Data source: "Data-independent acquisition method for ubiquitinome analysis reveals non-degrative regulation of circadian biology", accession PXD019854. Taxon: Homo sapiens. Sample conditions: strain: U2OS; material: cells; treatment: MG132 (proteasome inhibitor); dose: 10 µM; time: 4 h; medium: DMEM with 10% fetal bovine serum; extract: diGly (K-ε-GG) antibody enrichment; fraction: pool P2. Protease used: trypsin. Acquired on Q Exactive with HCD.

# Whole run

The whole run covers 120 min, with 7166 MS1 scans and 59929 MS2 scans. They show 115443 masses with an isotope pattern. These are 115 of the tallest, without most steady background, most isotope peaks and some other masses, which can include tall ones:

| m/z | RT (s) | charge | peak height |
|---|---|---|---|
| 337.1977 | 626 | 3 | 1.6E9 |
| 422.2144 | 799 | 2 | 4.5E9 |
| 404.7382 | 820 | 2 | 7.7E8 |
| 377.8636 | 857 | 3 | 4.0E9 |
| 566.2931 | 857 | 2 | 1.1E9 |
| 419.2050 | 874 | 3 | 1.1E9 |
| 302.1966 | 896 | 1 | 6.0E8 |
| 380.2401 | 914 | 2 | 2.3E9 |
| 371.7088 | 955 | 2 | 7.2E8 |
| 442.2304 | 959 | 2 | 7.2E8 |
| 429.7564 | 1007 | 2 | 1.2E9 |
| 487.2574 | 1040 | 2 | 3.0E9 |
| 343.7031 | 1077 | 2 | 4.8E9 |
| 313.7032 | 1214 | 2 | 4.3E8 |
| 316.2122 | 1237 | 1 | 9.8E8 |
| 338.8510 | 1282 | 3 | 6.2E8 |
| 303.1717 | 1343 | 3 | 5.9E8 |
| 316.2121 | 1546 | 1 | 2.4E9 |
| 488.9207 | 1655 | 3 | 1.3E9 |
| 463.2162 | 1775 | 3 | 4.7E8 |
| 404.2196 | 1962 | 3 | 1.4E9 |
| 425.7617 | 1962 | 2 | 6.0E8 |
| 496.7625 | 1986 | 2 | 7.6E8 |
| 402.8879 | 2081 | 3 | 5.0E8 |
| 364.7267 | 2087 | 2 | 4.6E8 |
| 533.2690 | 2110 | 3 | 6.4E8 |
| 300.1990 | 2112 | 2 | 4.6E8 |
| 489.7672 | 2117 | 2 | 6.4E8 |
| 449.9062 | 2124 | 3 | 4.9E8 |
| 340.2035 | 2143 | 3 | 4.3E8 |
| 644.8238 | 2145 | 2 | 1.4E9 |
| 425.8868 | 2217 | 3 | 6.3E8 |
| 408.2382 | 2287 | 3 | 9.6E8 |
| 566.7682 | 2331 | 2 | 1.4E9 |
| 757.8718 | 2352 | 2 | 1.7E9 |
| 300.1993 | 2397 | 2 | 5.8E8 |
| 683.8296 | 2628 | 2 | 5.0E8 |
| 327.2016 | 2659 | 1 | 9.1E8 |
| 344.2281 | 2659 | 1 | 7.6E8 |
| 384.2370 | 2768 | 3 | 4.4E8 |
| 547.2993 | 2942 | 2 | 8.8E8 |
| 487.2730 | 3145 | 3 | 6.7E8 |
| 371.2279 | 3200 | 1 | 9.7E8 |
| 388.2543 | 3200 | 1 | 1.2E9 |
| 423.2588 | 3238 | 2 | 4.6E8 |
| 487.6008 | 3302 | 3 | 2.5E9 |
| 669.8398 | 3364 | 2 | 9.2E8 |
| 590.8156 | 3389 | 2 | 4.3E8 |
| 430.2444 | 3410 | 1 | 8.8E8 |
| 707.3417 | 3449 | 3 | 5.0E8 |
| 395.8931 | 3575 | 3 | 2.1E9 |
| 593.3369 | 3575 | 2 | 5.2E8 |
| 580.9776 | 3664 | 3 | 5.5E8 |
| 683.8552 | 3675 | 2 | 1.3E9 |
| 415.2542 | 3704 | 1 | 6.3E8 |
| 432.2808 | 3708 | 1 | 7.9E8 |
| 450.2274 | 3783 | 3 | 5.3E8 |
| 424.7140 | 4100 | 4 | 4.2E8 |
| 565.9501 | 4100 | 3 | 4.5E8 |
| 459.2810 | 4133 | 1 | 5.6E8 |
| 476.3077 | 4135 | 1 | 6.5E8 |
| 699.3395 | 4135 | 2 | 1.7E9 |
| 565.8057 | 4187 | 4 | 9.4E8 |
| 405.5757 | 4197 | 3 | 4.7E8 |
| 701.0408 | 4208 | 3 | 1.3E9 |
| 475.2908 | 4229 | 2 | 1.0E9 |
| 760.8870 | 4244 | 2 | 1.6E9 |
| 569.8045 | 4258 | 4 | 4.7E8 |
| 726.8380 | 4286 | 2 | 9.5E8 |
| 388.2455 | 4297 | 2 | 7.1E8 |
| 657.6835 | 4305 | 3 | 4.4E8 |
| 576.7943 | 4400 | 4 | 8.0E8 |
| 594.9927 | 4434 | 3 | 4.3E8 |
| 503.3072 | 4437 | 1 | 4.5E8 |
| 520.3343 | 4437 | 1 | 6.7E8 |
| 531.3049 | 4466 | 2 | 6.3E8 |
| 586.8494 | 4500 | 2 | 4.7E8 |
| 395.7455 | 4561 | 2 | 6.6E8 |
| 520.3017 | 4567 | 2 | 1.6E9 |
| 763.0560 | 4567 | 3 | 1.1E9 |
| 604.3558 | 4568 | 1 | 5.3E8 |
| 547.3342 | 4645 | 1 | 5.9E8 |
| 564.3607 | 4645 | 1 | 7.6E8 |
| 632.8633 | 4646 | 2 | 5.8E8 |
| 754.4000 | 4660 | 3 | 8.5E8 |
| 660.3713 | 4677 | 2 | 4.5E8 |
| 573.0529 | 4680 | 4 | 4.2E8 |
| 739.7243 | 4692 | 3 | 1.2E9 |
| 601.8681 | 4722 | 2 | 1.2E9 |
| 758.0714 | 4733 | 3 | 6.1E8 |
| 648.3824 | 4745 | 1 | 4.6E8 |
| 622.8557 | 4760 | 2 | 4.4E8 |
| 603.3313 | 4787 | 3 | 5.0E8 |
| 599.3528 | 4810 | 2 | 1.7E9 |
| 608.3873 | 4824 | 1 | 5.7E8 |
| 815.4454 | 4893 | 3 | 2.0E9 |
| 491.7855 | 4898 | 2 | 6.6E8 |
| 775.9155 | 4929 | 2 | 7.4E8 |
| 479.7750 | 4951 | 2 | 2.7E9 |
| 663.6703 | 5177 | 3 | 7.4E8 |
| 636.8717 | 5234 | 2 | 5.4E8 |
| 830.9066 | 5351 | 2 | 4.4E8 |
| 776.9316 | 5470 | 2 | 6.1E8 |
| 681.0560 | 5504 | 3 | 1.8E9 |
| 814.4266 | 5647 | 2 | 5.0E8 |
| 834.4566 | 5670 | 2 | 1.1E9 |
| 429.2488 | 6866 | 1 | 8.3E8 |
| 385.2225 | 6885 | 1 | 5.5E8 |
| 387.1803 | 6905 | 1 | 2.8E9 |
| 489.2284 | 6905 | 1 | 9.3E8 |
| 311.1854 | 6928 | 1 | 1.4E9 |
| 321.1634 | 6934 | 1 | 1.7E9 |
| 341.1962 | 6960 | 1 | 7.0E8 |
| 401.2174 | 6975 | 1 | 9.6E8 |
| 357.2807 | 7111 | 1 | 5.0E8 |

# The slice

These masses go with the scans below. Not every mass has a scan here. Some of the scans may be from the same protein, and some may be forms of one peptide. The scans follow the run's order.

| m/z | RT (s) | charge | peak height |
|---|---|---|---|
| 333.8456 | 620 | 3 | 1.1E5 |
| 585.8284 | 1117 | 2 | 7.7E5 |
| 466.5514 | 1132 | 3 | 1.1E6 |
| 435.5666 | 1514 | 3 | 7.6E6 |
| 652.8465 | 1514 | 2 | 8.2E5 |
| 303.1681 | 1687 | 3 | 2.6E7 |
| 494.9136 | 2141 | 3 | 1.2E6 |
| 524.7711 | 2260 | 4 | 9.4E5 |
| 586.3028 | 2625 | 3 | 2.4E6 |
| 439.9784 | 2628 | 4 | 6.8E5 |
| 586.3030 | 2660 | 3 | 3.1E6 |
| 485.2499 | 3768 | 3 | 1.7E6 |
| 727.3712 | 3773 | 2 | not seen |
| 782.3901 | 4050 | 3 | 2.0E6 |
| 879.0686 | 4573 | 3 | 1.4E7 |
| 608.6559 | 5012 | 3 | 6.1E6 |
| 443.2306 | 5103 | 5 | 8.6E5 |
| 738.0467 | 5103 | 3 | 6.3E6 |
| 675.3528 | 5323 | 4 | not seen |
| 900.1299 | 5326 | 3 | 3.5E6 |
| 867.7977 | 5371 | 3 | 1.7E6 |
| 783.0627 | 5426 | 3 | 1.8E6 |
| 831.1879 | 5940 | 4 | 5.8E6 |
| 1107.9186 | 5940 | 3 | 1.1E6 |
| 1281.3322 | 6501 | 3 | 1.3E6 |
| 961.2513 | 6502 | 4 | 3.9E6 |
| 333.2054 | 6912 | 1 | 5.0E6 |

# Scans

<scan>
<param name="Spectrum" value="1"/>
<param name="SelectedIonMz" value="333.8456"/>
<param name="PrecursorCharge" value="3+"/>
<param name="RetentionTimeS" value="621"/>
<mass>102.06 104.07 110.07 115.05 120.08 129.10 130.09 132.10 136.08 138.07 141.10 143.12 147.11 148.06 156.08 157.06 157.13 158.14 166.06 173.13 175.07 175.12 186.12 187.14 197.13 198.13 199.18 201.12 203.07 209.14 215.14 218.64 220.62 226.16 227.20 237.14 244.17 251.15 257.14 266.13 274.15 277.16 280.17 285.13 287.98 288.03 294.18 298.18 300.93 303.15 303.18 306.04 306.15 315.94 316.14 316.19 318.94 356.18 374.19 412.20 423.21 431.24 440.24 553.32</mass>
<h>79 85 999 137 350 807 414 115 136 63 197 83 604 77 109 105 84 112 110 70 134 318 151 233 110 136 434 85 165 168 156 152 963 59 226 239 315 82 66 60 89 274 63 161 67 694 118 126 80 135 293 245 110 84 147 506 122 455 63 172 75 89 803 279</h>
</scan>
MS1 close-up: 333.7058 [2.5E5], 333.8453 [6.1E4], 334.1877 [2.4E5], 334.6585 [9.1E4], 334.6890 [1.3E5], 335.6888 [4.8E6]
First choice: NVGK[GG]QDPK
Posterior probability: 0.90
Source protein: 26S proteasome non-ATPase regulatory subunit 14 (PSMD14, O00487)
Annotation: 129.10 [y1-H2O], 130.09 [y1-NH3], 147.11 [y1], 186.12 [a2], 226.16 [y2-H2O], 244.17 [y2], 257.14 [b4²⁺]

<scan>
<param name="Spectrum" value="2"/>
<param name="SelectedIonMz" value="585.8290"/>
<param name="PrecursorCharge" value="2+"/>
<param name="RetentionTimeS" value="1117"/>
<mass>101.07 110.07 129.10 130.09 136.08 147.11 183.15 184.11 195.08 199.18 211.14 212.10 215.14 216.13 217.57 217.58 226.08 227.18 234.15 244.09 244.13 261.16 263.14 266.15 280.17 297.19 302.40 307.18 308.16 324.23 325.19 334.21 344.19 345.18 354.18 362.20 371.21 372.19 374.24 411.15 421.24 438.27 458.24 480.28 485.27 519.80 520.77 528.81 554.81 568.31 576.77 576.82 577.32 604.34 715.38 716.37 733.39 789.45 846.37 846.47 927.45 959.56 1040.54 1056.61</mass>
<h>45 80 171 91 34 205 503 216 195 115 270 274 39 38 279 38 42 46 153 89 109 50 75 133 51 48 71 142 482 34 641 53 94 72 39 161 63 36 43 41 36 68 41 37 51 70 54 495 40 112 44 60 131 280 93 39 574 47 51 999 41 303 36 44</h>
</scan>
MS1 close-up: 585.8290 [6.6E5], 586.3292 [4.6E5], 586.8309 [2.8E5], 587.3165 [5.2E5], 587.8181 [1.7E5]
First choice: NPIIEK[GG]QSK
Posterior probability: 0.99
Source protein: Vacuolar fusion protein CCZ1 homolog (CCZ1, P86791)
Annotation: 101.07 [imm(Q)], 129.10 [y1-H2O], 130.09 [y1-NH3], 147.11 [y1], 183.15 [int(PI-CO)], 184.11 [a2], 195.08 [b2-NH3], 199.18 [int(II-CO)], 211.14 [int(PI)], 212.10 [b2], 216.13 [y2-H2O], 227.18 [int(II)], 234.15 [y2], 297.19 [a3], 307.18 [b3-H2O], 308.16 [b3-NH3], 324.23 [int(PII)], 325.19 [b3], 344.19 [y3-H2O], 345.18 [y3-NH3], 354.18 [int(EK[GG]-H2O)], 362.20 [y3], 371.21 [int(K[GG]Q)], 372.19 [int(EK[GG])], 421.24 [b4-NH3], 438.27 [b4], 458.24 [int(K[GG]QS)], 480.28 [y7²⁺], 485.27 [int(IEK[GG])], 519.80 [y8-H2O²⁺], 528.81 [y8²⁺], 576.82 [prec-H2O²⁺], 577.32 [prec-NH3²⁺], 604.34 [y4], 715.38 [y5-H2O], 716.37 [y5-NH3], 733.39 [y5], 846.47 [y6], 959.56 [y7], 1056.61 [y8]

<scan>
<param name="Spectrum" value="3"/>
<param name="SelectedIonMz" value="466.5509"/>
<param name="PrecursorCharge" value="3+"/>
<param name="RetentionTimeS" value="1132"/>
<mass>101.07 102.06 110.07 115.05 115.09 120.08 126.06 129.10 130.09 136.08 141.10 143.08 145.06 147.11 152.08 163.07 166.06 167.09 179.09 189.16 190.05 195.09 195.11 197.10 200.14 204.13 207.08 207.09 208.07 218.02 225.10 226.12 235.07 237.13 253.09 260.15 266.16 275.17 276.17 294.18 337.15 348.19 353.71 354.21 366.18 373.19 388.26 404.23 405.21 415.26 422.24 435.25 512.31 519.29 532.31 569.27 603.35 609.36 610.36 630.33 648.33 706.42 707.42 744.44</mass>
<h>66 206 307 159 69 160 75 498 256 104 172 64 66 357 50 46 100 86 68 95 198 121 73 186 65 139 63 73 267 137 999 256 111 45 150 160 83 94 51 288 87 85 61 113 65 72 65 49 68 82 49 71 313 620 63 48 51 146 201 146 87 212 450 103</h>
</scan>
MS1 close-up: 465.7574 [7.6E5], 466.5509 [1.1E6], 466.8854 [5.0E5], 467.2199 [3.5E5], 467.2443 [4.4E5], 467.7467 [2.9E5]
First choice: M[Oxidation]SGSEK[GG]EPQFK
Posterior probability: 0.99
Source protein: Vacuolar fusion protein CCZ1 homolog (CCZ1, P86791)
Annotation: 101.07 [imm(Q)], 102.06 [imm(E)], 120.08 [imm(F)], 129.10 [y1-H2O], 130.09 [y1-NH3], 147.11 [y1], 207.08 [a2], 235.07 [b2], 260.15 [y4²⁺], 276.17 [y2-H2O], 294.18 [y2], 373.19 [int(PQF)], 404.23 [y3-H2O], 405.21 [y3-NH3], 422.24 [y3], 519.29 [y4], 630.33 [y5-H2O], 648.33 [y5]

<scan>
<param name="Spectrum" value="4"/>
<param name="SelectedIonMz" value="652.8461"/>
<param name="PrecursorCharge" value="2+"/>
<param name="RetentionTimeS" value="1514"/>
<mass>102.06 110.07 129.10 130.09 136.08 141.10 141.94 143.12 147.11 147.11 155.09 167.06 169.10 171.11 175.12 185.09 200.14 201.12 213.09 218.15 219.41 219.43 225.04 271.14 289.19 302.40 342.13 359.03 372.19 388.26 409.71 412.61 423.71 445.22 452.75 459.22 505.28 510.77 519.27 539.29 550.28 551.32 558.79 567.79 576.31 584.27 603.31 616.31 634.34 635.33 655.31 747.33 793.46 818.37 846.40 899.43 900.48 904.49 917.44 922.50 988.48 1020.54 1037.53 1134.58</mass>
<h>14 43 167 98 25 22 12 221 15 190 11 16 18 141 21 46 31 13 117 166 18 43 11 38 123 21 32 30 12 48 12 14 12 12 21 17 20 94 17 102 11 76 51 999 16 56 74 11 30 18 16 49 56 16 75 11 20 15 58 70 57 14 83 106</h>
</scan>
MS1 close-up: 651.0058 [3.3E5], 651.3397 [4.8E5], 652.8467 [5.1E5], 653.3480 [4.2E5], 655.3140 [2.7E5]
First choice: VAPDEK[GG]YVAAK
Posterior probability: 0.99
Source protein: Prolyl endopeptidase-like (PREPL, Q4J6C6)
Annotation: 102.06 [imm(E)], 129.10 [y1-H2O], 130.09 [y1-NH3], 136.08 [imm(Y)], 141.10 [int(AP-CO)], 143.12 [a2], 147.11 [y1], 169.10 [int(AP)], 171.11 [b2], 185.09 [int(PD-CO)], 200.14 [y2-H2O], 201.12 [y2-NH3], 213.09 [int(PD)], 218.15 [y2], 289.19 [y3], 342.13 [int(PDE)], 372.19 [int(EK[GG])], 388.26 [y4], 452.75 [y7-H2O²⁺], 459.22 [b7²⁺], 505.28 [int(K[GG]YV)], 519.27 [y8²⁺], 551.32 [y5], 558.79 [y9-H2O²⁺], 567.79 [y9²⁺], 576.31 [int(K[GG]YVA)], 584.27 [int(PDEK[GG])], 603.31 [y10²⁺], 747.33 [int(PDEK[GG]Y)], 793.46 [y6], 846.40 [int(PDEK[GG]YV)], 899.43 [b7-H2O], 904.49 [y7-H2O], 917.44 [b7], 922.50 [y7], 1037.53 [y8], 1134.58 [y9]

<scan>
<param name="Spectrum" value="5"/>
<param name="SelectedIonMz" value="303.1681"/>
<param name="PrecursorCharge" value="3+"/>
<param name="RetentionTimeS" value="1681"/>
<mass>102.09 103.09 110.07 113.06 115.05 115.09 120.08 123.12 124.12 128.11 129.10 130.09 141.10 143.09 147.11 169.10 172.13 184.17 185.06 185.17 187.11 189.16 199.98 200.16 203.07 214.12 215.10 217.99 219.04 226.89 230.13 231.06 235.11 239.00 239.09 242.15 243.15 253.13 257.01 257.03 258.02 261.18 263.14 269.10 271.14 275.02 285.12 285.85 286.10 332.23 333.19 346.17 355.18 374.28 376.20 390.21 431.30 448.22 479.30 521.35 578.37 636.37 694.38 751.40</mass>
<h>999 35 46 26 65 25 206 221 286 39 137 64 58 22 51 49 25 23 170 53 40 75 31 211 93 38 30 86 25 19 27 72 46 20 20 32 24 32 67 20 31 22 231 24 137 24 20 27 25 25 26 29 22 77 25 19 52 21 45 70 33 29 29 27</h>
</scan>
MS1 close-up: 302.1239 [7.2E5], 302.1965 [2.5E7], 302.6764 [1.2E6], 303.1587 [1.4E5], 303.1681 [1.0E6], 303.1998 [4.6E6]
First choice: no reliable match

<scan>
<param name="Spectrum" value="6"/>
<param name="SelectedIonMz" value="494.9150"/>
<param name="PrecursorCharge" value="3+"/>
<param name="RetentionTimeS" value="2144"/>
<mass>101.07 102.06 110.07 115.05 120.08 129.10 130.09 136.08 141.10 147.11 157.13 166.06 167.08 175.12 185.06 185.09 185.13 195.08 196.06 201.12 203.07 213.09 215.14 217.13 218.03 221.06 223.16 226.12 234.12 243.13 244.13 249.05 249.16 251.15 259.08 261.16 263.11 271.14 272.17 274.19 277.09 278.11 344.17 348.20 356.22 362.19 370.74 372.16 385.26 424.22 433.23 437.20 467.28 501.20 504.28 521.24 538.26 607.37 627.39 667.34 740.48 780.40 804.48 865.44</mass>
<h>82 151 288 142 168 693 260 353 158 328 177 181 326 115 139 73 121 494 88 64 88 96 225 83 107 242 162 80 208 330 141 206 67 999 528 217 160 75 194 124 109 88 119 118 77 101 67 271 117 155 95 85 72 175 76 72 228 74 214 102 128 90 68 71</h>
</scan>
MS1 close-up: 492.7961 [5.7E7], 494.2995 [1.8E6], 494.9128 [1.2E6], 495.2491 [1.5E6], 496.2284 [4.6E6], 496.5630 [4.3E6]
First choice: EM[Oxidation]LELAK[GG]NYNK
Posterior probability: 0.99
Source protein: 26S proteasome non-ATPase regulatory subunit 14 (PSMD14, O00487)
Annotation: 102.06 [a1], 129.10 [y1-H2O], 130.09 [y1-NH3], 136.08 [imm(Y)], 147.11 [y1], 213.09 [b2-CH4SO], 244.13 [y2-NH3], 259.08 [b2-H2O], 261.16 [y2], 277.09 [b2], 356.22 [int(LEL)], 372.16 [b3-H2O], 424.22 [y3], 501.20 [b4-H2O], 521.24 [y4-NH3], 538.26 [y4], 780.40 [y5]

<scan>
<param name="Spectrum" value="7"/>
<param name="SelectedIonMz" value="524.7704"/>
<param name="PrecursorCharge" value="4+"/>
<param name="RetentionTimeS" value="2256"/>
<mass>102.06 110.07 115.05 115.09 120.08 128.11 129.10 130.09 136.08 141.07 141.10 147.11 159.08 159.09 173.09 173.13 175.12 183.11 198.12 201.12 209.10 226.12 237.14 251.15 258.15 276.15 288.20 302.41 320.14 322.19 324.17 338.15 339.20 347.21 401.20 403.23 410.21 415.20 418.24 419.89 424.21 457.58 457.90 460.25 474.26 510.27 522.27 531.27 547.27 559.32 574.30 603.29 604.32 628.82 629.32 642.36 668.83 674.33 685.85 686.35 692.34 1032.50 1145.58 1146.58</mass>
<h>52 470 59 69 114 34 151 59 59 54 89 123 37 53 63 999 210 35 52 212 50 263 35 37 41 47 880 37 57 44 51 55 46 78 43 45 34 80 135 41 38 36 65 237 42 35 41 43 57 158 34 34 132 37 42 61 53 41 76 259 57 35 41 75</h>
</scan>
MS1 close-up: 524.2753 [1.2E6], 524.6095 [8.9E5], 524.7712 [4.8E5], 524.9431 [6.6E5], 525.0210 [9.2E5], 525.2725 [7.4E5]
First choice: EAHTVTAHLTSK[GG]M[Oxidation]VGDIR
Posterior probability: 0.90
Source protein: BAI1-associated protein 3 (BAIAP3, O94812)
Annotation: 102.06 [a1], 110.07 [imm(H)], 173.09 [a2], 175.12 [y1], 288.20 [y2], 320.14 [b3-H2O], 322.19 [int(AHL)], 338.15 [b3], 403.23 [y3], 415.20 [b8-H2O²⁺], 424.21 [b8²⁺], 460.25 [y4], 522.27 [b10-H2O²⁺], 531.27 [b10²⁺], 559.32 [y5], 642.36 [y6-CH4SO], 692.34 [b7-H2O]

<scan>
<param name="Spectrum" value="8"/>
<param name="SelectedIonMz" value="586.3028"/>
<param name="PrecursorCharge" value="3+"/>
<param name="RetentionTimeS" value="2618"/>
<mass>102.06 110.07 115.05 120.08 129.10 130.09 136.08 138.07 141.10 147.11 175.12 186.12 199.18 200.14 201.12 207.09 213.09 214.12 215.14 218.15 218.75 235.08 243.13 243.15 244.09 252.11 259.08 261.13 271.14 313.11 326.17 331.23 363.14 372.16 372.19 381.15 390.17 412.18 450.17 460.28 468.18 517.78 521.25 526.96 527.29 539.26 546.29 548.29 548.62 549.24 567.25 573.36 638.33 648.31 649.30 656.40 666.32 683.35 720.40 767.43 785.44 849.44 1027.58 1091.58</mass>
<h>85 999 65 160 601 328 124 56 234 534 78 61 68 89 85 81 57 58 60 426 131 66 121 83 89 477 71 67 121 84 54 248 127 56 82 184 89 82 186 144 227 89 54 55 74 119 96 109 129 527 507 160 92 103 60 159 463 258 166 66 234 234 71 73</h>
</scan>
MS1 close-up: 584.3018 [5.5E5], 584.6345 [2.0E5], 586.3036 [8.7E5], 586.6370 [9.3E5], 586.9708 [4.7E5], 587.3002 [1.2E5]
First choice: HNESVVK[GG]EM[Oxidation]LELAK
Posterior probability: 0.99
Source protein: 26S proteasome non-ATPase regulatory subunit 14 (PSMD14, O00487)
Annotation: 102.06 [imm(E)], 110.07 [imm(H)], 129.10 [y1-H2O], 130.09 [y1-NH3], 147.11 [y1], 200.14 [y2-H2O], 201.12 [y2-NH3], 215.14 [int(LE-CO)], 218.15 [y2], 235.08 [b2-NH3], 243.13 [int(LE)], 244.09 [int(NE)], 252.11 [b2], 261.13 [int(M[Oxidation]L)], 331.23 [y3], 363.14 [b3-H2O], 372.16 [int(EM[Oxidation]L-H2O)], 372.19 [int(K[GG]E)], 381.15 [b3], 390.17 [int(EM[Oxidation]L)], 450.17 [b4-H2O], 460.28 [y4], 468.18 [b4], 539.26 [a5], 546.29 [y8²⁺], 549.24 [b5-H2O], 567.25 [b5], 573.36 [y5], 638.33 [a6], 648.31 [b6-H2O], 656.40 [y6-CH4SO], 666.32 [b6], 720.40 [y6], 785.44 [y7-CH4SO], 849.44 [y7], 1027.58 [y8-CH4SO], 1091.58 [y8]

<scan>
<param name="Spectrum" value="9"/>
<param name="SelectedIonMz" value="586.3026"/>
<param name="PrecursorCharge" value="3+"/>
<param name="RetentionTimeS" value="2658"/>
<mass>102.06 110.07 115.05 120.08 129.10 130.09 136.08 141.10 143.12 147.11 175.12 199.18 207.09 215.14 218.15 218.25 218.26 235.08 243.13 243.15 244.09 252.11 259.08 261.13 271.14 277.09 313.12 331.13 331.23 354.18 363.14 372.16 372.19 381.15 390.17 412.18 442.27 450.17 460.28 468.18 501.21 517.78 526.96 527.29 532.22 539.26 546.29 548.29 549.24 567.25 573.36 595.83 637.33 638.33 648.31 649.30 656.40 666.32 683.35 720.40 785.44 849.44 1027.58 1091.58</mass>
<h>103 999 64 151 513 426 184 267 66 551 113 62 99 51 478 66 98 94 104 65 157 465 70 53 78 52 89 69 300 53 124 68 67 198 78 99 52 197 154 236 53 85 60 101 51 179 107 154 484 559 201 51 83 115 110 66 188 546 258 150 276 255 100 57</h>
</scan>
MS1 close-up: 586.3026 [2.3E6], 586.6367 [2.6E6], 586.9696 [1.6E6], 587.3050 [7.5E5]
The same precursor as scan 8. The peaks in common include scan 8's y2, y3, y4, y5, y6, y7, y8 and y8²⁺.
First choice: HNESVVK[GG]EM[Oxidation]LELAK
Posterior probability: 0.99
Source protein: 26S proteasome non-ATPase regulatory subunit 14 (PSMD14, O00487)
Annotation: 102.06 [imm(E)], 110.07 [imm(H)], 129.10 [y1-H2O], 130.09 [y1-NH3], 147.11 [y1], 215.14 [int(LE-CO)], 218.15 [y2], 235.08 [b2-NH3], 243.13 [int(LE)], 244.09 [int(NE)], 252.11 [b2], 259.08 [int(EM[Oxidation]-H2O)], 261.13 [int(M[Oxidation]L)], 277.09 [int(EM[Oxidation])], 313.12 [int(NES-H2O)], 331.13 [int(NES)], 331.23 [y3], 354.18 [int(K[GG]E-H2O)], 363.14 [b3-H2O], 372.16 [int(EM[Oxidation]L-H2O)], 372.19 [int(K[GG]E)], 381.15 [b3], 390.17 [int(EM[Oxidation]L)], 442.27 [y4-H2O], 450.17 [b4-H2O], 460.28 [y4], 468.18 [b4], 539.26 [a5], 546.29 [y8²⁺], 549.24 [b5-H2O], 567.25 [b5], 573.36 [y5], 595.83 [y9²⁺], 638.33 [a6], 648.31 [b6-H2O], 656.40 [y6-CH4SO], 666.32 [b6], 720.40 [y6], 785.44 [y7-CH4SO], 849.44 [y7], 1027.58 [y8-CH4SO], 1091.58 [y8]

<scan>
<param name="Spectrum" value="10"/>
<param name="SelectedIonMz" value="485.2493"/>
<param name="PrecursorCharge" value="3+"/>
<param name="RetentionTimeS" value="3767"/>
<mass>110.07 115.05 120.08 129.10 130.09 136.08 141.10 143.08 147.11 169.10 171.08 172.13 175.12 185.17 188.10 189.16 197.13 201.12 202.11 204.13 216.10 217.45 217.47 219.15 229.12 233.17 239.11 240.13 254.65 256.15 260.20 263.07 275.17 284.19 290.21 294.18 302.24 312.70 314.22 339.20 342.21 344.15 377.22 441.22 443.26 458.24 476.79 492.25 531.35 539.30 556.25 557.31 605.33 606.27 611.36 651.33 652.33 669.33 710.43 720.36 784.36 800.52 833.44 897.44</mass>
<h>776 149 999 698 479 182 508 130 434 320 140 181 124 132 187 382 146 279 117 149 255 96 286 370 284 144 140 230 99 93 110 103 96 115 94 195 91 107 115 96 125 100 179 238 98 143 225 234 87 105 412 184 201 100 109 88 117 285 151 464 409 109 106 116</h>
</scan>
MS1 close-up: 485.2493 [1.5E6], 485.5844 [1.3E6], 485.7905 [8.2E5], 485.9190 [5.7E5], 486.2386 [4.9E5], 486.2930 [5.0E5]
First choice: NTK[GG]VIDLDM[Oxidation]FK
Posterior probability: 0.99
Source protein: Prolyl endopeptidase-like (PREPL, Q4J6C6)
Annotation: 120.08 [imm(F)], 129.10 [y1-H2O], 130.09 [y1-NH3], 147.11 [y1], 188.10 [a2], 216.10 [b2], 294.18 [y2], 344.15 [int(DLD)], 377.22 [y3-CH4SO], 441.22 [y3], 443.26 [int(TK[GG]V)], 458.24 [b3], 492.25 [y4-CH4SO], 539.30 [b4-H2O], 556.25 [y4], 557.31 [b4], 605.33 [y5-CH4SO], 669.33 [y5], 720.36 [y6-CH4SO], 784.36 [y6], 833.44 [y7-CH4SO], 897.44 [y7]

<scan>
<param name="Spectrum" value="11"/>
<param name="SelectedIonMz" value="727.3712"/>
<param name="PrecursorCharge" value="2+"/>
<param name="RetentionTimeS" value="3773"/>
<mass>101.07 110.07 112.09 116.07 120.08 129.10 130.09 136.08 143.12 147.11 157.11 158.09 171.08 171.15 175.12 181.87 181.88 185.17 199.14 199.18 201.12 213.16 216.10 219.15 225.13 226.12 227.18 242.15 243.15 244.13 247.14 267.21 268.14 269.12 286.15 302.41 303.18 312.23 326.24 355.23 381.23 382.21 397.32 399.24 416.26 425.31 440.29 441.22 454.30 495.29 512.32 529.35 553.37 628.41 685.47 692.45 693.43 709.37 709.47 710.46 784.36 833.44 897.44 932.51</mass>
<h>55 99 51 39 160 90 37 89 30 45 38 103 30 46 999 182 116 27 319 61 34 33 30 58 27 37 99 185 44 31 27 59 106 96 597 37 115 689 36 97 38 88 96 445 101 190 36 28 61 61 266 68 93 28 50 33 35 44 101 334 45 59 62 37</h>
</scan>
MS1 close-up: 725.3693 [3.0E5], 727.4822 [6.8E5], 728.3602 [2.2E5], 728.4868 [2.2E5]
Same neutral mass as scan 10, in a different charge state and at about the same time. Shared peaks include scan 10's b2, y1, y3, y6 and y7.
First choice: NTK[GG]VIDLDM[Oxidation]FK
Posterior probability: 0.90
Source protein: Prolyl endopeptidase-like (PREPL, Q4J6C6)
Annotation: 120.08 [imm(F)], 129.10 [y1-H2O], 130.09 [y1-NH3], 147.11 [y1], 216.10 [b2], 441.22 [y3], 784.36 [y6], 833.44 [y7-CH4SO], 897.44 [y7], 932.51 [y8-CH4SO]

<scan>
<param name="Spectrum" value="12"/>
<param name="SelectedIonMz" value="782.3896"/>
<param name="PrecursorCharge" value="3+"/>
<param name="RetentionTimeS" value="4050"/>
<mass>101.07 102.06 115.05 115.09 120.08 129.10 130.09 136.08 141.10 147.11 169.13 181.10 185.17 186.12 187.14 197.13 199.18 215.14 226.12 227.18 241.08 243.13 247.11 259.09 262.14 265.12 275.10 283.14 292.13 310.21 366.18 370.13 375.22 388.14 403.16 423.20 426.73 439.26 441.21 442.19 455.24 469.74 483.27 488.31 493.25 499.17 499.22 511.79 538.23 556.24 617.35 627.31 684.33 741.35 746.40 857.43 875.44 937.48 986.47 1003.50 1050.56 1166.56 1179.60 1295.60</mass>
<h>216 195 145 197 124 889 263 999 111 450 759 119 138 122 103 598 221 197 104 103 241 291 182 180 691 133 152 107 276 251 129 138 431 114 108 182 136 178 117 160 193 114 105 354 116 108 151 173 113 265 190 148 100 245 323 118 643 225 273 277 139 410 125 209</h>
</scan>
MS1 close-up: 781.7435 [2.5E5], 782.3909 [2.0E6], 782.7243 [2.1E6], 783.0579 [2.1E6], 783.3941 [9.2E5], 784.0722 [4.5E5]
First choice: [Gln->pyro-Glu]-QSK[GG]DGKPVIEYQEEELLDK
Posterior probability: 0.90
Alternatives: [Gln->pyro-Glu]-QSKDGK[GG]PVIEYQEEELLDK 0.10
Too few site-determining ions to place the modification firmly.
Source protein: Vacuolar fusion protein CCZ1 homolog (CCZ1, P86791)
Annotation under the best match: 101.07 [imm(Q)], 102.06 [imm(E)], 129.10 [y1-H2O], 130.09 [y1-NH3], 136.08 [imm(Y)], 147.11 [y1], 169.13 [int(PV-CO)], 186.12 [int(GK)], 197.13 [int(PV)], 199.18 [int(LL-CO)], 215.14 [int(IE-CO)], 227.18 [int(LL)], 241.08 [int(EE-H2O)], 243.13 [int(IE)], 259.09 [int(EE)], 262.14 [y2], 292.13 [int(YQ)], 310.21 [int(PVI)], 370.13 [int(EEE-H2O)], 375.22 [y3], 388.14 [int(EEE)], 423.20 [b3-H2O], 439.26 [int(PVIE)], 441.21 [b3], 488.31 [y4], 493.25 [y8-H2O²⁺], 538.23 [b4-H2O], 556.24 [b4], 617.35 [y5], 741.35 [b6], 746.40 [y6], 857.43 [y7-H2O], 875.44 [y7], 937.48 [b8], 986.47 [y8-NH3], 1003.50 [y8], 1050.56 [b9], 1166.56 [y9], 1179.60 [b10], 1295.60 [y10]

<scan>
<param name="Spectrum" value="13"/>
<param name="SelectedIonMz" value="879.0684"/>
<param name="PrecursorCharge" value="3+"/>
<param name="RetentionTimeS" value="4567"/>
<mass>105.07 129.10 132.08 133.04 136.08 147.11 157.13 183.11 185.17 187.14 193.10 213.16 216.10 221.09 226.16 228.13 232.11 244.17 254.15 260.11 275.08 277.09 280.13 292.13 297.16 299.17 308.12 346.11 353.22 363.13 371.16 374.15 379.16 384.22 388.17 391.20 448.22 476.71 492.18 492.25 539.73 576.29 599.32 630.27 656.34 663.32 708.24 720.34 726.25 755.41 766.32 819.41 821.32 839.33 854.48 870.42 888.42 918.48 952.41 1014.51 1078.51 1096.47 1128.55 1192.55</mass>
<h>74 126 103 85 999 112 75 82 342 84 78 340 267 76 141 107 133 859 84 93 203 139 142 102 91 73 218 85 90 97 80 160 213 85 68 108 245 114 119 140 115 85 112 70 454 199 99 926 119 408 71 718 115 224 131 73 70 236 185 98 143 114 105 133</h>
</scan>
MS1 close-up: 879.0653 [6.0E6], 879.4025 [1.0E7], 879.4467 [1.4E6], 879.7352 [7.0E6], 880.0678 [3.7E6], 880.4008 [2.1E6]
First choice: SQMESM[Dioxidation]LISGYALNC[Carbamidomethyl]VVGSQGM[Oxidation]PK
Posterior probability: 0.45
Alternatives: SQM[Dioxidation]ESMLISGYALNC[Carbamidomethyl]VVGSQGM[Oxidation]PK 0.45
Too few site-determining ions to place the modification firmly.
Source protein: T-complex protein 1 subunit alpha (TCP1, P17987)
Annotation under the best match: 129.10 [y1-H2O], 133.04 [imm(C(cam))], 136.08 [imm(Y)], 147.11 [y1], 193.10 [int(GY-CO)], 216.10 [b2], 221.09 [int(GY)], 226.16 [y2-H2O], 228.13 [int(LN)], 232.11 [int(QM-CO)], 244.17 [y2], 260.11 [int(QM)], 275.08 [int(NC[Carbamidomethyl])], 280.13 [y5-NH3²⁺], 292.13 [int(GYA)], 299.17 [int(ALN)], 308.12 [int(SGY)], 374.15 [int(NC[Carbamidomethyl]V)], 379.16 [int(SGYA)], 384.22 [y4-CH4SO], 388.17 [int(LNC[Carbamidomethyl])], 391.20 [y3], 448.22 [y4], 576.29 [y5], 599.32 [y6-CH4SO], 656.34 [y7-CH4SO], 663.32 [y6], 708.24 [b6-H2O], 720.34 [y7], 726.25 [b6], 755.41 [y8-CH4SO], 819.41 [y8], 821.32 [b7-H2O], 839.33 [b7], 854.48 [y9-CH4SO], 918.48 [y9], 952.41 [b8], 1014.51 [y10-CH4SO], 1078.51 [y10], 1096.47 [b10], 1128.55 [y11-CH4SO], 1192.55 [y11]

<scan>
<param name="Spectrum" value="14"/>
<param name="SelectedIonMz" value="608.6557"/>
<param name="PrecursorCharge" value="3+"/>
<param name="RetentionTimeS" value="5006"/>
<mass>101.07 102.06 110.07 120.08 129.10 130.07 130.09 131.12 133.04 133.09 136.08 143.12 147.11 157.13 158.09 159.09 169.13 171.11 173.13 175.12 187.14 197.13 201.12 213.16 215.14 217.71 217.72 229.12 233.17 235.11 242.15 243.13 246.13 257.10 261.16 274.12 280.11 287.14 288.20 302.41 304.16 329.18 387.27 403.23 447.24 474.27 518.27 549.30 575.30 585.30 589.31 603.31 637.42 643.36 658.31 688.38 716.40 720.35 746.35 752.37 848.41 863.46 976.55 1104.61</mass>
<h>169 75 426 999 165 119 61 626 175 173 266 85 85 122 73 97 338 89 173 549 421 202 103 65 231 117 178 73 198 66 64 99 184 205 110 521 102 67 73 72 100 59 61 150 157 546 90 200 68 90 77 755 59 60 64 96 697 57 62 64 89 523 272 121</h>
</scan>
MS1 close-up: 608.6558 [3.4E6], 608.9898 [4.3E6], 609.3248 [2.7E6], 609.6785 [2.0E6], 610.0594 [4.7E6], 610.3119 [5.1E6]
First choice: LC[Carbamidomethyl]FGK[GG]QLFLEAVER
Posterior probability: 0.99
Source protein: Transport and Golgi organization protein 2 homolog (TANGO2, Q6ICL3)
Annotation: 101.07 [imm(Q)], 102.06 [imm(E)], 120.08 [imm(F)], 133.04 [imm(C(cam))], 143.12 [int(AV-CO)], 158.09 [y1-NH3], 171.11 [int(AV)], 175.12 [y1], 201.12 [int(VE-CO)], 215.14 [int(LE-CO)], 229.12 [int(VE)], 233.17 [int(LF-CO)], 242.15 [int(QL)], 243.13 [int(LE)], 246.13 [a2], 261.16 [int(LF)], 274.12 [b2], 287.14 [y2-NH3], 304.16 [y2], 403.23 [y3], 447.24 [int(FGK[GG])], 474.27 [y4], 575.30 [int(FGK[GG]Q)], 585.30 [y5-H2O], 603.31 [y5], 716.40 [y6], 720.35 [b5], 848.41 [b6], 863.46 [y7], 976.55 [y8], 1104.61 [y9]

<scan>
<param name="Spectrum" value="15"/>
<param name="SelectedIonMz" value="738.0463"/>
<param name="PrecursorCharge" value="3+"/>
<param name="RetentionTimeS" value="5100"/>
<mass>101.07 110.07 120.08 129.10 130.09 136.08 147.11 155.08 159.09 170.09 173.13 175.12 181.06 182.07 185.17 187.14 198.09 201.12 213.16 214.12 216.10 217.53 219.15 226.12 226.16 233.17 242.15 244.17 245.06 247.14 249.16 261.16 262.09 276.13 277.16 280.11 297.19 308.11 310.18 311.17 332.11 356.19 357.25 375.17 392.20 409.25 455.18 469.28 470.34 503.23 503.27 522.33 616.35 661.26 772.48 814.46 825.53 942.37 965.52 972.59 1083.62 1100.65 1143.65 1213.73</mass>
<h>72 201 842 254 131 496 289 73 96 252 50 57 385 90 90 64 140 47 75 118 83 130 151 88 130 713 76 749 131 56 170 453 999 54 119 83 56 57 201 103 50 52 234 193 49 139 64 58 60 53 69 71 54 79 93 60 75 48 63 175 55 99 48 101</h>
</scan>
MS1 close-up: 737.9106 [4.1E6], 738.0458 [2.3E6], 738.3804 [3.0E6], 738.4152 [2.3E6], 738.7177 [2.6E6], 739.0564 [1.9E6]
First choice: IFVNTDDTYEELHLIVYK
Posterior probability: 0.90
Source protein: Vacuolar fusion protein CCZ1 homolog (CCZ1, P86791)
Annotation: 110.07 [imm(H)], 120.08 [imm(F)], 129.10 [y1-H2O], 130.09 [y1-NH3], 136.08 [imm(Y)], 147.11 [y1], 233.17 [a2], 261.16 [b2], 310.18 [y2], 332.11 [int(TDD)], 409.25 [y3], 522.33 [y4], 772.48 [y6], 1143.65 [y9]
Looks chimeric with: NM[Oxidation]LQFNLQILPK [z=2] - 244.17 [y2], 262.09 [b2], 357.25 [y3], 375.17 [b3], 470.34 [y4], 825.53 [y7], 972.59 [y8], 1100.65 [y9], 1213.73 [y10]

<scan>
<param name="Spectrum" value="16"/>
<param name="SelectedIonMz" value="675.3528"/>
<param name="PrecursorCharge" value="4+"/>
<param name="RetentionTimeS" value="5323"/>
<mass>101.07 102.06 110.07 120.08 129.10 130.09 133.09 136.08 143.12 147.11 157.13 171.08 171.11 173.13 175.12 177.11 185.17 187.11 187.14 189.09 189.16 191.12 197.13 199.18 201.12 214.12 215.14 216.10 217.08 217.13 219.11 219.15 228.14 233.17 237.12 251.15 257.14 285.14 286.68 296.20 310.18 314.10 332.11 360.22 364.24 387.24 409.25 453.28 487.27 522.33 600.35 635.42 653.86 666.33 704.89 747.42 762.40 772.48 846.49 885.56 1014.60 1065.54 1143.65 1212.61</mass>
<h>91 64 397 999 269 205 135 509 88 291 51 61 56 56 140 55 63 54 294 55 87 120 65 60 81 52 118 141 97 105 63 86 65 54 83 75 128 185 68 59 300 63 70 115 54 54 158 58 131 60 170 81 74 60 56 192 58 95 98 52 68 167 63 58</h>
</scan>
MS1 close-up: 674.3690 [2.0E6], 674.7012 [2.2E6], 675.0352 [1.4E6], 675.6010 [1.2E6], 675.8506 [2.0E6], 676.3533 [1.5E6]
Against scan 15, the neutral mass is about 486.27 Da heavier. Recurring here: scan 15's y1, y2, y3, y4, y6 and y9. Shifted by that mass: that scan's b2 to 747.42 (b5 here).
First choice: FPK[GG]IFVNTDDTYEELHLIVYK
Posterior probability: 0.99
Source protein: Vacuolar fusion protein CCZ1 homolog (CCZ1, P86791)
Annotation: 102.06 [imm(E)], 110.07 [imm(H)], 120.08 [imm(F)], 129.10 [y1-H2O], 130.09 [y1-NH3], 136.08 [imm(Y)], 147.11 [y1], 189.09 [int(TD-CO)], 214.12 [int(VN)], 216.10 [int(NT)], 217.08 [int(TD)], 217.13 [a2], 251.15 [int(LH)], 310.18 [y2], 314.10 [int(TDD-H2O)], 332.11 [int(TDD)], 364.24 [int(LHL)], 409.25 [y3], 453.28 [int(PK[GG]I)], 487.27 [b3], 522.33 [y4], 600.35 [b4], 635.42 [y5], 653.86 [y10²⁺], 747.42 [b5], 772.48 [y6], 846.49 [b6], 885.56 [y7], 1014.60 [y8], 1143.65 [y9]

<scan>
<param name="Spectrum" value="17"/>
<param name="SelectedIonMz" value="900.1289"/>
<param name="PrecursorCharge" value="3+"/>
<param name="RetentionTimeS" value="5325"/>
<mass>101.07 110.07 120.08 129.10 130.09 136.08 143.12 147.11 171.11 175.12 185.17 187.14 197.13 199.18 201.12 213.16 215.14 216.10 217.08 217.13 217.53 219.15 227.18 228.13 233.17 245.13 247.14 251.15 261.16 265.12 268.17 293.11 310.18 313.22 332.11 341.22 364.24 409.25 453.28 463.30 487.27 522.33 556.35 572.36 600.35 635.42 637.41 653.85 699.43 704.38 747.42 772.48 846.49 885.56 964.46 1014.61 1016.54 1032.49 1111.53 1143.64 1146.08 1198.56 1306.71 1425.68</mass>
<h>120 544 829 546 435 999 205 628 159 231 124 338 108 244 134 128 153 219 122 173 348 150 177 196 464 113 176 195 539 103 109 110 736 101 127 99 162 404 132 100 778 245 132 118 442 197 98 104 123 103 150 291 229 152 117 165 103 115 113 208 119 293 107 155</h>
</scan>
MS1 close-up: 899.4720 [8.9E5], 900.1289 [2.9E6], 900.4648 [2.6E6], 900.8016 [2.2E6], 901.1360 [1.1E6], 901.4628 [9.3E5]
Same neutral mass as scan 16, in a different charge state and at about the same time. Recurring here: that scan's y3, y4, y5, y6, y7, y8, y9 and y10²⁺.
First choice: FPK[GG]IFVNTDDTYEELHLIVYK
Posterior probability: 0.99
Source protein: Vacuolar fusion protein CCZ1 homolog (CCZ1, P86791)
Annotation: 110.07 [imm(H)], 120.08 [imm(F)], 129.10 [y1-H2O], 130.09 [y1-NH3], 136.08 [imm(Y)], 147.11 [y1], 185.17 [int(IV-CO)], 199.18 [int(LI-CO)], 213.16 [int(IV)], 216.10 [int(NT)], 217.08 [int(TD)], 217.13 [a2], 219.15 [int(FV-CO)], 227.18 [int(LI)], 245.13 [b2], 247.14 [int(FV)], 251.15 [int(LH)], 265.12 [int(TY)], 293.11 [int(YE)], 310.18 [y2], 332.11 [int(TDD)], 364.24 [int(LHL)], 409.25 [y3], 453.28 [int(PK[GG]I)], 463.30 [int(HLIV)], 487.27 [b3], 522.33 [y4], 600.35 [b4], 635.42 [y5], 653.85 [y10²⁺], 704.38 [y11²⁺], 747.42 [b5], 772.48 [y6], 846.49 [b6], 885.56 [y7], 1014.61 [y8], 1032.49 [b16²⁺], 1143.64 [y9], 1306.71 [y10]
Looks chimeric with: LFIGGLSFETTEESLR [z=2] - 175.12 [y1], 261.16 [b2], 964.46 [y8], 1111.53 [y9], 1198.56 [y10], 1425.68 [y13]

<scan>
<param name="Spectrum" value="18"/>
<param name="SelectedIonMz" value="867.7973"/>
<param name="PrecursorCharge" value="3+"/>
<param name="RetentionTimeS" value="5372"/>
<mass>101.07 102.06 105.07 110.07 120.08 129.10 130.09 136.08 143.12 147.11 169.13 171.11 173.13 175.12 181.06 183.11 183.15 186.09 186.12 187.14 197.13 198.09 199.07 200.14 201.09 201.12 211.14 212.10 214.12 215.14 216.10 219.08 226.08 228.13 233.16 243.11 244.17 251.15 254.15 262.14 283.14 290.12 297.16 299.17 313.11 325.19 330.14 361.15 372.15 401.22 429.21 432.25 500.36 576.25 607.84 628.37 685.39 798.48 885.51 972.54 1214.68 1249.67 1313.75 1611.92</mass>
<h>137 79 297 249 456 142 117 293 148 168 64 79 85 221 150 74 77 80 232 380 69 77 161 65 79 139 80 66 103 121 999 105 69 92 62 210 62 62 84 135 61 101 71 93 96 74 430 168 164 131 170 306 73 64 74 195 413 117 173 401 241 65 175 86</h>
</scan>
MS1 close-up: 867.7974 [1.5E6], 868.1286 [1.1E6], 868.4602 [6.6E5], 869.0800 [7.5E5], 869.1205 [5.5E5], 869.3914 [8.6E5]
First choice: SQNVM[Oxidation]AAASIANIVK[GG]SSLGPVGLDK with an M+1 precursor
Posterior probability: 0.99
Source protein: T-complex protein 1 subunit alpha (TCP1, P17987)
Annotation: 101.07 [imm(Q)], 129.10 [y1-H2O], 130.09 [y1-NH3], 143.12 [int(LG-CO)], 147.11 [y1], 169.13 [int(PV-CO)], 171.11 [int(LG)], 173.13 [int(SI-CO)], 183.11 [int(SI-H2O)], 186.09 [int(AN)], 186.12 [int(NV-CO)], 197.13 [int(PV)], 198.09 [b2-H2O], 199.07 [b2-NH3], 200.14 [int(NI-CO)], 201.12 [int(SI)], 214.12 [int(NV)], 216.10 [b2], 219.08 [int(M[Oxidation]A)], 228.13 [int(NI)], 243.11 [int(QN)], 254.15 [int(GPV)], 262.14 [y2], 290.12 [int(M[Oxidation]AA)], 299.17 [int(IAN)], 313.11 [b3-NH3], 330.14 [b3], 361.15 [int(NVM[Oxidation])], 401.22 [a4], 429.21 [b4], 432.25 [y4], 576.25 [b5], 607.84 [y11²⁺], 628.37 [y6], 685.39 [y7], 798.48 [y8], 885.51 [y9], 972.54 [y10], 1214.68 [y11], 1313.75 [y12], 1611.92 [y15]

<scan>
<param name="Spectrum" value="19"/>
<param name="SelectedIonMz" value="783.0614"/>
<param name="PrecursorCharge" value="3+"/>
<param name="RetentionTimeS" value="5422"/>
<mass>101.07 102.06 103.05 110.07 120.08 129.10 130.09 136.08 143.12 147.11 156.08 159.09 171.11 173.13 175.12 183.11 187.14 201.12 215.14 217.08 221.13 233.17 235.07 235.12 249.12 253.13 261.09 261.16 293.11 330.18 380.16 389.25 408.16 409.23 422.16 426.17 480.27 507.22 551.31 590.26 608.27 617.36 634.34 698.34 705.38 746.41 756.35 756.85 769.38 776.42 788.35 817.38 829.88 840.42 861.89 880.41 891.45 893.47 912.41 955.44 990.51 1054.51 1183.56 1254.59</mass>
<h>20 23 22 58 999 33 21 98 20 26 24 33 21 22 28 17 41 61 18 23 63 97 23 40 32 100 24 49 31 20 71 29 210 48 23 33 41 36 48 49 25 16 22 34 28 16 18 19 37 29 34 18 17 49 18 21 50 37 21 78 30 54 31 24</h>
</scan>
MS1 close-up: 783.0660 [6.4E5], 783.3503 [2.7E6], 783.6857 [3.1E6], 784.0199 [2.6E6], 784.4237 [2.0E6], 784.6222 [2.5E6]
First choice: FLYEELGLDSTSVFEDLK[GG]K
Posterior probability: 0.75
Source protein: Prolyl endopeptidase-like (PREPL, Q4J6C6), if the peptide is right
Annotation: 102.06 [imm(E)], 120.08 [imm(F)], 129.10 [y1-H2O], 130.09 [y1-NH3], 136.08 [imm(Y)], 143.12 [int(LG-CO)], 147.11 [y1], 171.11 [int(LG)], 233.17 [a2], 261.16 [b2], 293.11 [int(YE)], 389.25 [y2], 422.16 [int(YEE)], 617.36 [y4], 746.41 [y5], 893.47 [y6]

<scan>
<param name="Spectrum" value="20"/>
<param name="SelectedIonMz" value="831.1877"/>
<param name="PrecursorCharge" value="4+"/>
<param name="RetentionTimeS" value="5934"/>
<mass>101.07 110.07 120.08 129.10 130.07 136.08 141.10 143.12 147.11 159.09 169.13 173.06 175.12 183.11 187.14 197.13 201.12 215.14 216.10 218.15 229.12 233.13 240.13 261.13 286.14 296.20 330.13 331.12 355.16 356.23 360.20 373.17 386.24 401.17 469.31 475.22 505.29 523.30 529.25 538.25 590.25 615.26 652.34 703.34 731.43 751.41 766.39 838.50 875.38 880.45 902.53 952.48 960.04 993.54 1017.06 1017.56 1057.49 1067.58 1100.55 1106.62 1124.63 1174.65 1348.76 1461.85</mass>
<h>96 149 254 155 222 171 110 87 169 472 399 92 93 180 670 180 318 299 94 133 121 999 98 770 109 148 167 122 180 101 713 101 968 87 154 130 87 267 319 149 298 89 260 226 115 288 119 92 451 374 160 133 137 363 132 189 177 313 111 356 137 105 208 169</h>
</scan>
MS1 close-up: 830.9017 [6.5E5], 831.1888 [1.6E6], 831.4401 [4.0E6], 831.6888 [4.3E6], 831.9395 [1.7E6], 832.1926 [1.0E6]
First choice: M[Oxidation]LVDDIGDVTITNDGATILK[GG]LLEVEHPAAK
Posterior probability: 0.99
Source protein: T-complex protein 1 subunit alpha (TCP1, P17987)
Annotation: 110.07 [imm(H)], 129.10 [y1-H2O], 147.11 [y1], 173.06 [int(GD)], 187.14 [int(TI-CO)], 197.13 [b2-CH4SO], 201.12 [y2-NH3], 215.14 [int(TI)], 216.10 [int(TN)], 218.15 [y2], 229.12 [int(DI)], 233.13 [a2], 240.13 [int(PAA)], 261.13 [b2], 286.14 [int(DIG)], 296.20 [b3-CH4SO], 330.13 [int(VDD)], 331.12 [int(TND)], 356.23 [int(LK[GG])], 360.20 [b3], 373.17 [int(GDVT)], 386.24 [y4], 401.17 [int(DDIG)], 469.31 [int(ILK[GG])], 475.22 [b4], 523.30 [y5], 590.25 [b5], 652.34 [y6], 703.34 [b6], 731.43 [y12²⁺], 751.41 [y7], 838.50 [y14²⁺], 875.38 [b8], 880.45 [y8], 902.53 [y16²⁺], 960.04 [y17²⁺], 993.54 [y9], 1017.06 [y18²⁺], 1017.56 [y18²⁺+i], 1057.49 [b10-H2O], 1067.58 [y19²⁺], 1106.62 [y10], 1174.65 [y21²⁺], 1348.76 [y11], 1461.85 [y12]

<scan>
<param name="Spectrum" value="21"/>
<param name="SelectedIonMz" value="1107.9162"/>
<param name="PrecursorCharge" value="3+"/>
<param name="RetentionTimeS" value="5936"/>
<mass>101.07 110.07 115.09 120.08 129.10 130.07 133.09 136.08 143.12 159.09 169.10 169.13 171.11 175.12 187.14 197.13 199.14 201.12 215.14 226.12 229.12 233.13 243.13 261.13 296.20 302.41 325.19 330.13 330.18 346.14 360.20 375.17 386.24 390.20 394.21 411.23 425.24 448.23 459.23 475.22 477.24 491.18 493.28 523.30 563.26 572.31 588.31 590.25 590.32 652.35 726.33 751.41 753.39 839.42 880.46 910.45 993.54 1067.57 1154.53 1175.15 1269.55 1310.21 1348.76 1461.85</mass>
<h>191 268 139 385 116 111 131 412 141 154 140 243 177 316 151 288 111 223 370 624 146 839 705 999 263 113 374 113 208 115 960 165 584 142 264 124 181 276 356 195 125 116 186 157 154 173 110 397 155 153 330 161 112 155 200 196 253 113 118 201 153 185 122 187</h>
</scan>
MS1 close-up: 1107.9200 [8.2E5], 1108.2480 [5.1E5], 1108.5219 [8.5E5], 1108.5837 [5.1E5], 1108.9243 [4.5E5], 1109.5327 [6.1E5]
Same neutral mass as scan 20, at another charge and at about the same time. Recurring here: that scan's y4, y5, y6, y7, y8, y9, y11 and y12.
First choice: M[Oxidation]LVDDIGDVTITNDGATILK[GG]LLEVEHPAAK
Posterior probability: 0.90
Source protein: T-complex protein 1 subunit alpha (TCP1, P17987)
Annotation: 110.07 [imm(H)], 129.10 [y1-H2O], 197.13 [b2-CH4SO], 201.12 [y2-NH3], 233.13 [a2], 261.13 [b2], 296.20 [b3-CH4SO], 330.13 [int(VDD)], 360.20 [b3], 386.24 [y4], 411.23 [b4-CH4SO], 475.22 [b4], 523.30 [y5], 590.25 [b5], 652.35 [y6], 751.41 [y7], 880.46 [y8], 910.45 [b9-CH4SO], 993.54 [y9], 1310.21 [y24²⁺], 1348.76 [y11], 1461.85 [y12]

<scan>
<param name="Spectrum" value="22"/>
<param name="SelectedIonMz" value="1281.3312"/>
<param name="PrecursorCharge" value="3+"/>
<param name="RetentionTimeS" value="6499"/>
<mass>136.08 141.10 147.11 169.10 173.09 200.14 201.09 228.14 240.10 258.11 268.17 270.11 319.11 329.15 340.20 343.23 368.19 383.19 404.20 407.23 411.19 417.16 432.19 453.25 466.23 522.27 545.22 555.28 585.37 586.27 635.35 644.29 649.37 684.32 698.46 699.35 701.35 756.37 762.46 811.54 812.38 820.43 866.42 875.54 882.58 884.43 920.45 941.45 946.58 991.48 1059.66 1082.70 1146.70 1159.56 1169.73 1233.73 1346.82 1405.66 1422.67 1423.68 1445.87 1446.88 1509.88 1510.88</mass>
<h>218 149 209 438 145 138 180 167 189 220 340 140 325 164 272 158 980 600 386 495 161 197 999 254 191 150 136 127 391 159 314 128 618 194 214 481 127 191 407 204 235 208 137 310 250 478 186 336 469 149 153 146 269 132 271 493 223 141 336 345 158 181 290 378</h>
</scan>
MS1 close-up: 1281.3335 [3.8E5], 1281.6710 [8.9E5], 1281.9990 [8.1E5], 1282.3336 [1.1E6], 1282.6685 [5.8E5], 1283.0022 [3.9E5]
First choice: LGGGM[Oxidation]PGLGQGPPTDAPAVDTAEQVYISSLALLK[GG]M[Oxidation]LK
Posterior probability: 0.99
Source protein: 26S proteasome non-ATPase regulatory subunit 14 (PSMD14, O00487)
Annotation: 136.08 [imm(Y)], 141.10 [int(AP-CO)], 147.11 [y1], 169.10 [int(AP)], 173.09 [int(TA)], 200.14 [a3], 201.09 [int(AE)], 228.14 [b3], 240.10 [int(EQ-H2O)], 258.11 [int(EQ)], 268.17 [int(PGL)], 319.11 [int(GGGM[Oxidation])], 329.15 [int(AEQ)], 343.23 [y3-CH4SO], 368.19 [b5-CH4SO], 383.19 [int(PAVD)], 404.20 [a5], 407.23 [y3], 411.19 [int(PPTD)], 417.16 [int(DTAE)], 432.19 [b5], 453.25 [int(PGLGQ)], 522.27 [b7-CH4SO], 555.28 [int(PAVDTA)], 585.37 [y4-CH4SO], 586.27 [b7], 635.35 [b8-CH4SO], 649.37 [y4], 698.46 [y5-CH4SO], 699.35 [b8], 756.37 [b9], 762.46 [y5], 811.54 [y6-CH4SO], 820.43 [b10-CH4SO], 866.42 [b10-H2O], 875.54 [y6], 882.58 [y7-CH4SO], 884.43 [b10], 941.45 [b11], 946.58 [y7], 1059.66 [y8], 1082.70 [y9-CH4SO], 1146.70 [y9], 1169.73 [y10-CH4SO], 1233.73 [y10], 1346.82 [y11], 1422.67 [b16], 1423.68 [b16+i], 1445.87 [y12-CH4SO], 1446.88 [y12-CH4SO+i], 1509.88 [y12], 1510.88 [y12+i]

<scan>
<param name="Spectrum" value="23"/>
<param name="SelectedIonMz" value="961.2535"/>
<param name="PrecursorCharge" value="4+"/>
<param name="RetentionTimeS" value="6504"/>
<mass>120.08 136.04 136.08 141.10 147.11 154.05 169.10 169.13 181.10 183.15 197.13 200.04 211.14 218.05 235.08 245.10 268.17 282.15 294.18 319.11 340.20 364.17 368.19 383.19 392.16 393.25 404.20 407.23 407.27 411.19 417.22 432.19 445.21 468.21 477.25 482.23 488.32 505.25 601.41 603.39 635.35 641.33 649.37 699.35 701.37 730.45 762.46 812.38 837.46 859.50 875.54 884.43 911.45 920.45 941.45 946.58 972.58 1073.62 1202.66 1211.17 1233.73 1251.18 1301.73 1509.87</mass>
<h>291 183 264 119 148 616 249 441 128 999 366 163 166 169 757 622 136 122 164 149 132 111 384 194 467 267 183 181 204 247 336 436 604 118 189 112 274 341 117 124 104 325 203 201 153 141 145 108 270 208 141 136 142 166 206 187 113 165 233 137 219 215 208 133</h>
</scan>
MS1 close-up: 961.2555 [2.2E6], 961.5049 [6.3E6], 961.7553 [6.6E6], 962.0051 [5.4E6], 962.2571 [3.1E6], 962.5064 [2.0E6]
Same neutral mass as scan 22, in a different charge state and at about the same time. The peaks in common include scan 22's y1, y3, y4, y5, y6, y7, y10 and y12.
First choice: LGGGM[Oxidation]PGLGQGPPTDAPAVDTAEQVYISSLALLK[GG]M[Oxidation]LK
Posterior probability: 0.90
Source protein: 26S proteasome non-ATPase regulatory subunit 14 (PSMD14, O00487)
Annotation: 136.08 [imm(Y)], 147.11 [y1], 368.19 [b5-CH4SO], 404.20 [a5], 407.23 [y3], 432.19 [b5], 635.35 [b8-CH4SO], 649.37 [y4], 699.35 [b8], 762.46 [y5], 875.54 [y6], 884.43 [b10], 941.45 [b11], 946.58 [y7], 1233.73 [y10], 1509.87 [y12]

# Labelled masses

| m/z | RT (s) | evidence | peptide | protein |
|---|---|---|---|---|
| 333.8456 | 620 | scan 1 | NVGK[GG]QDPK | PSMD14 |
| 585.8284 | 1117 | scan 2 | NPIIEK[GG]QSK | CCZ1 |
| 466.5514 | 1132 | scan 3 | M[Oxidation]SGSEK[GG]EPQFK | CCZ1 |
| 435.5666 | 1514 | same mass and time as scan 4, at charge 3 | VAPDEK[GG]YVAAK | PREPL |
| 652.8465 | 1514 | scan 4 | VAPDEK[GG]YVAAK | PREPL |
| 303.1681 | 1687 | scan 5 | unassigned | - |
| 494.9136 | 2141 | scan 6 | EM[Oxidation]LELAK[GG]NYNK | PSMD14 |
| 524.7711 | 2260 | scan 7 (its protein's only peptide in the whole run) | EAHTVTAHLTSK[GG]M[Oxidation]VGDIR | BAIAP3 (rests on one peptide) |
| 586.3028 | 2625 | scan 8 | HNESVVK[GG]EM[Oxidation]LELAK | PSMD14 |
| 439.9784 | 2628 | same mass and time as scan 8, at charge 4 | HNESVVK[GG]EM[Oxidation]LELAK | PSMD14 |
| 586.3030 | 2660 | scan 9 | HNESVVK[GG]EM[Oxidation]LELAK | PSMD14 |
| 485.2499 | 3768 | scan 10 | NTK[GG]VIDLDM[Oxidation]FK | PREPL |
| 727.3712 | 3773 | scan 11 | NTK[GG]VIDLDM[Oxidation]FK | PREPL |
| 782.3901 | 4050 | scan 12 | [Gln->pyro-Glu]-QSK[GG]DGKPVIEYQEEELLDK (site uncertain) | CCZ1 |
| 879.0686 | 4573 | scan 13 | SQMESM[Dioxidation]LISGYALNC[Carbamidomethyl]VVGSQGM[Oxidation]PK (site uncertain) | TCP1 |
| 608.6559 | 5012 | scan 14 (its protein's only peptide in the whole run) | LC[Carbamidomethyl]FGK[GG]QLFLEAVER | TANGO2 (rests on one peptide) |
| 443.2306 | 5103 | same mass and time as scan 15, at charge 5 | IFVNTDDTYEELHLIVYK | CCZ1 |
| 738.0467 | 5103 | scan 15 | IFVNTDDTYEELHLIVYK | CCZ1 |
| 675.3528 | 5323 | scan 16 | FPK[GG]IFVNTDDTYEELHLIVYK | CCZ1 |
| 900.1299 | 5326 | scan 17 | FPK[GG]IFVNTDDTYEELHLIVYK | CCZ1 |
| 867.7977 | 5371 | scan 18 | SQNVM[Oxidation]AAASIANIVK[GG]SSLGPVGLDK with an M+1 precursor | TCP1 |
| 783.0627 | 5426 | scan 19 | FLYEELGLDSTSVFEDLK[GG]K (uncertain) | PREPL, if the peptide is right |
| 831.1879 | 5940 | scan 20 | M[Oxidation]LVDDIGDVTITNDGATILK[GG]LLEVEHPAAK | TCP1 |
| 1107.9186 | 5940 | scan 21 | M[Oxidation]LVDDIGDVTITNDGATILK[GG]LLEVEHPAAK | TCP1 |
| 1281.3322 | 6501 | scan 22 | LGGGM[Oxidation]PGLGQGPPTDAPAVDTAEQVYISSLALLK[GG]M[Oxidation]LK | PSMD14 |
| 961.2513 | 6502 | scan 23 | LGGGM[Oxidation]PGLGQGPPTDAPAVDTAEQVYISSLALLK[GG]M[Oxidation]LK | PSMD14 |
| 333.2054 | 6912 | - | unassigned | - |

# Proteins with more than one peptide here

- Scans 1, 6, 8, 9, 22 and 23: 4 peptides of 26S proteasome non-ATPase regulatory subunit 14 (PSMD14, O00487). These scans cover residues 7-43, 240-257 and 274-281 of its 310 residues.
- Scans 2, 3, 12, 15, 16 and 17: 5 peptides of Vacuolar fusion protein CCZ1 homolog (CCZ1, P86791). These scans cover residues 108-132, 298-318 and 367-377 of its 482 residues.
- Scans 4, 10 and 11: 2 peptides of Prolyl endopeptidase-like (PREPL, Q4J6C6). These scans cover residues 163-173 and 346-356 of its 727 residues. Scan 19 may belong here too.
- Scans 13, 18, 20 and 21: 3 peptides of T-complex protein 1 subunit alpha (TCP1, P17987). These scans cover residues 19-73 and 204-227 of its 556 residues.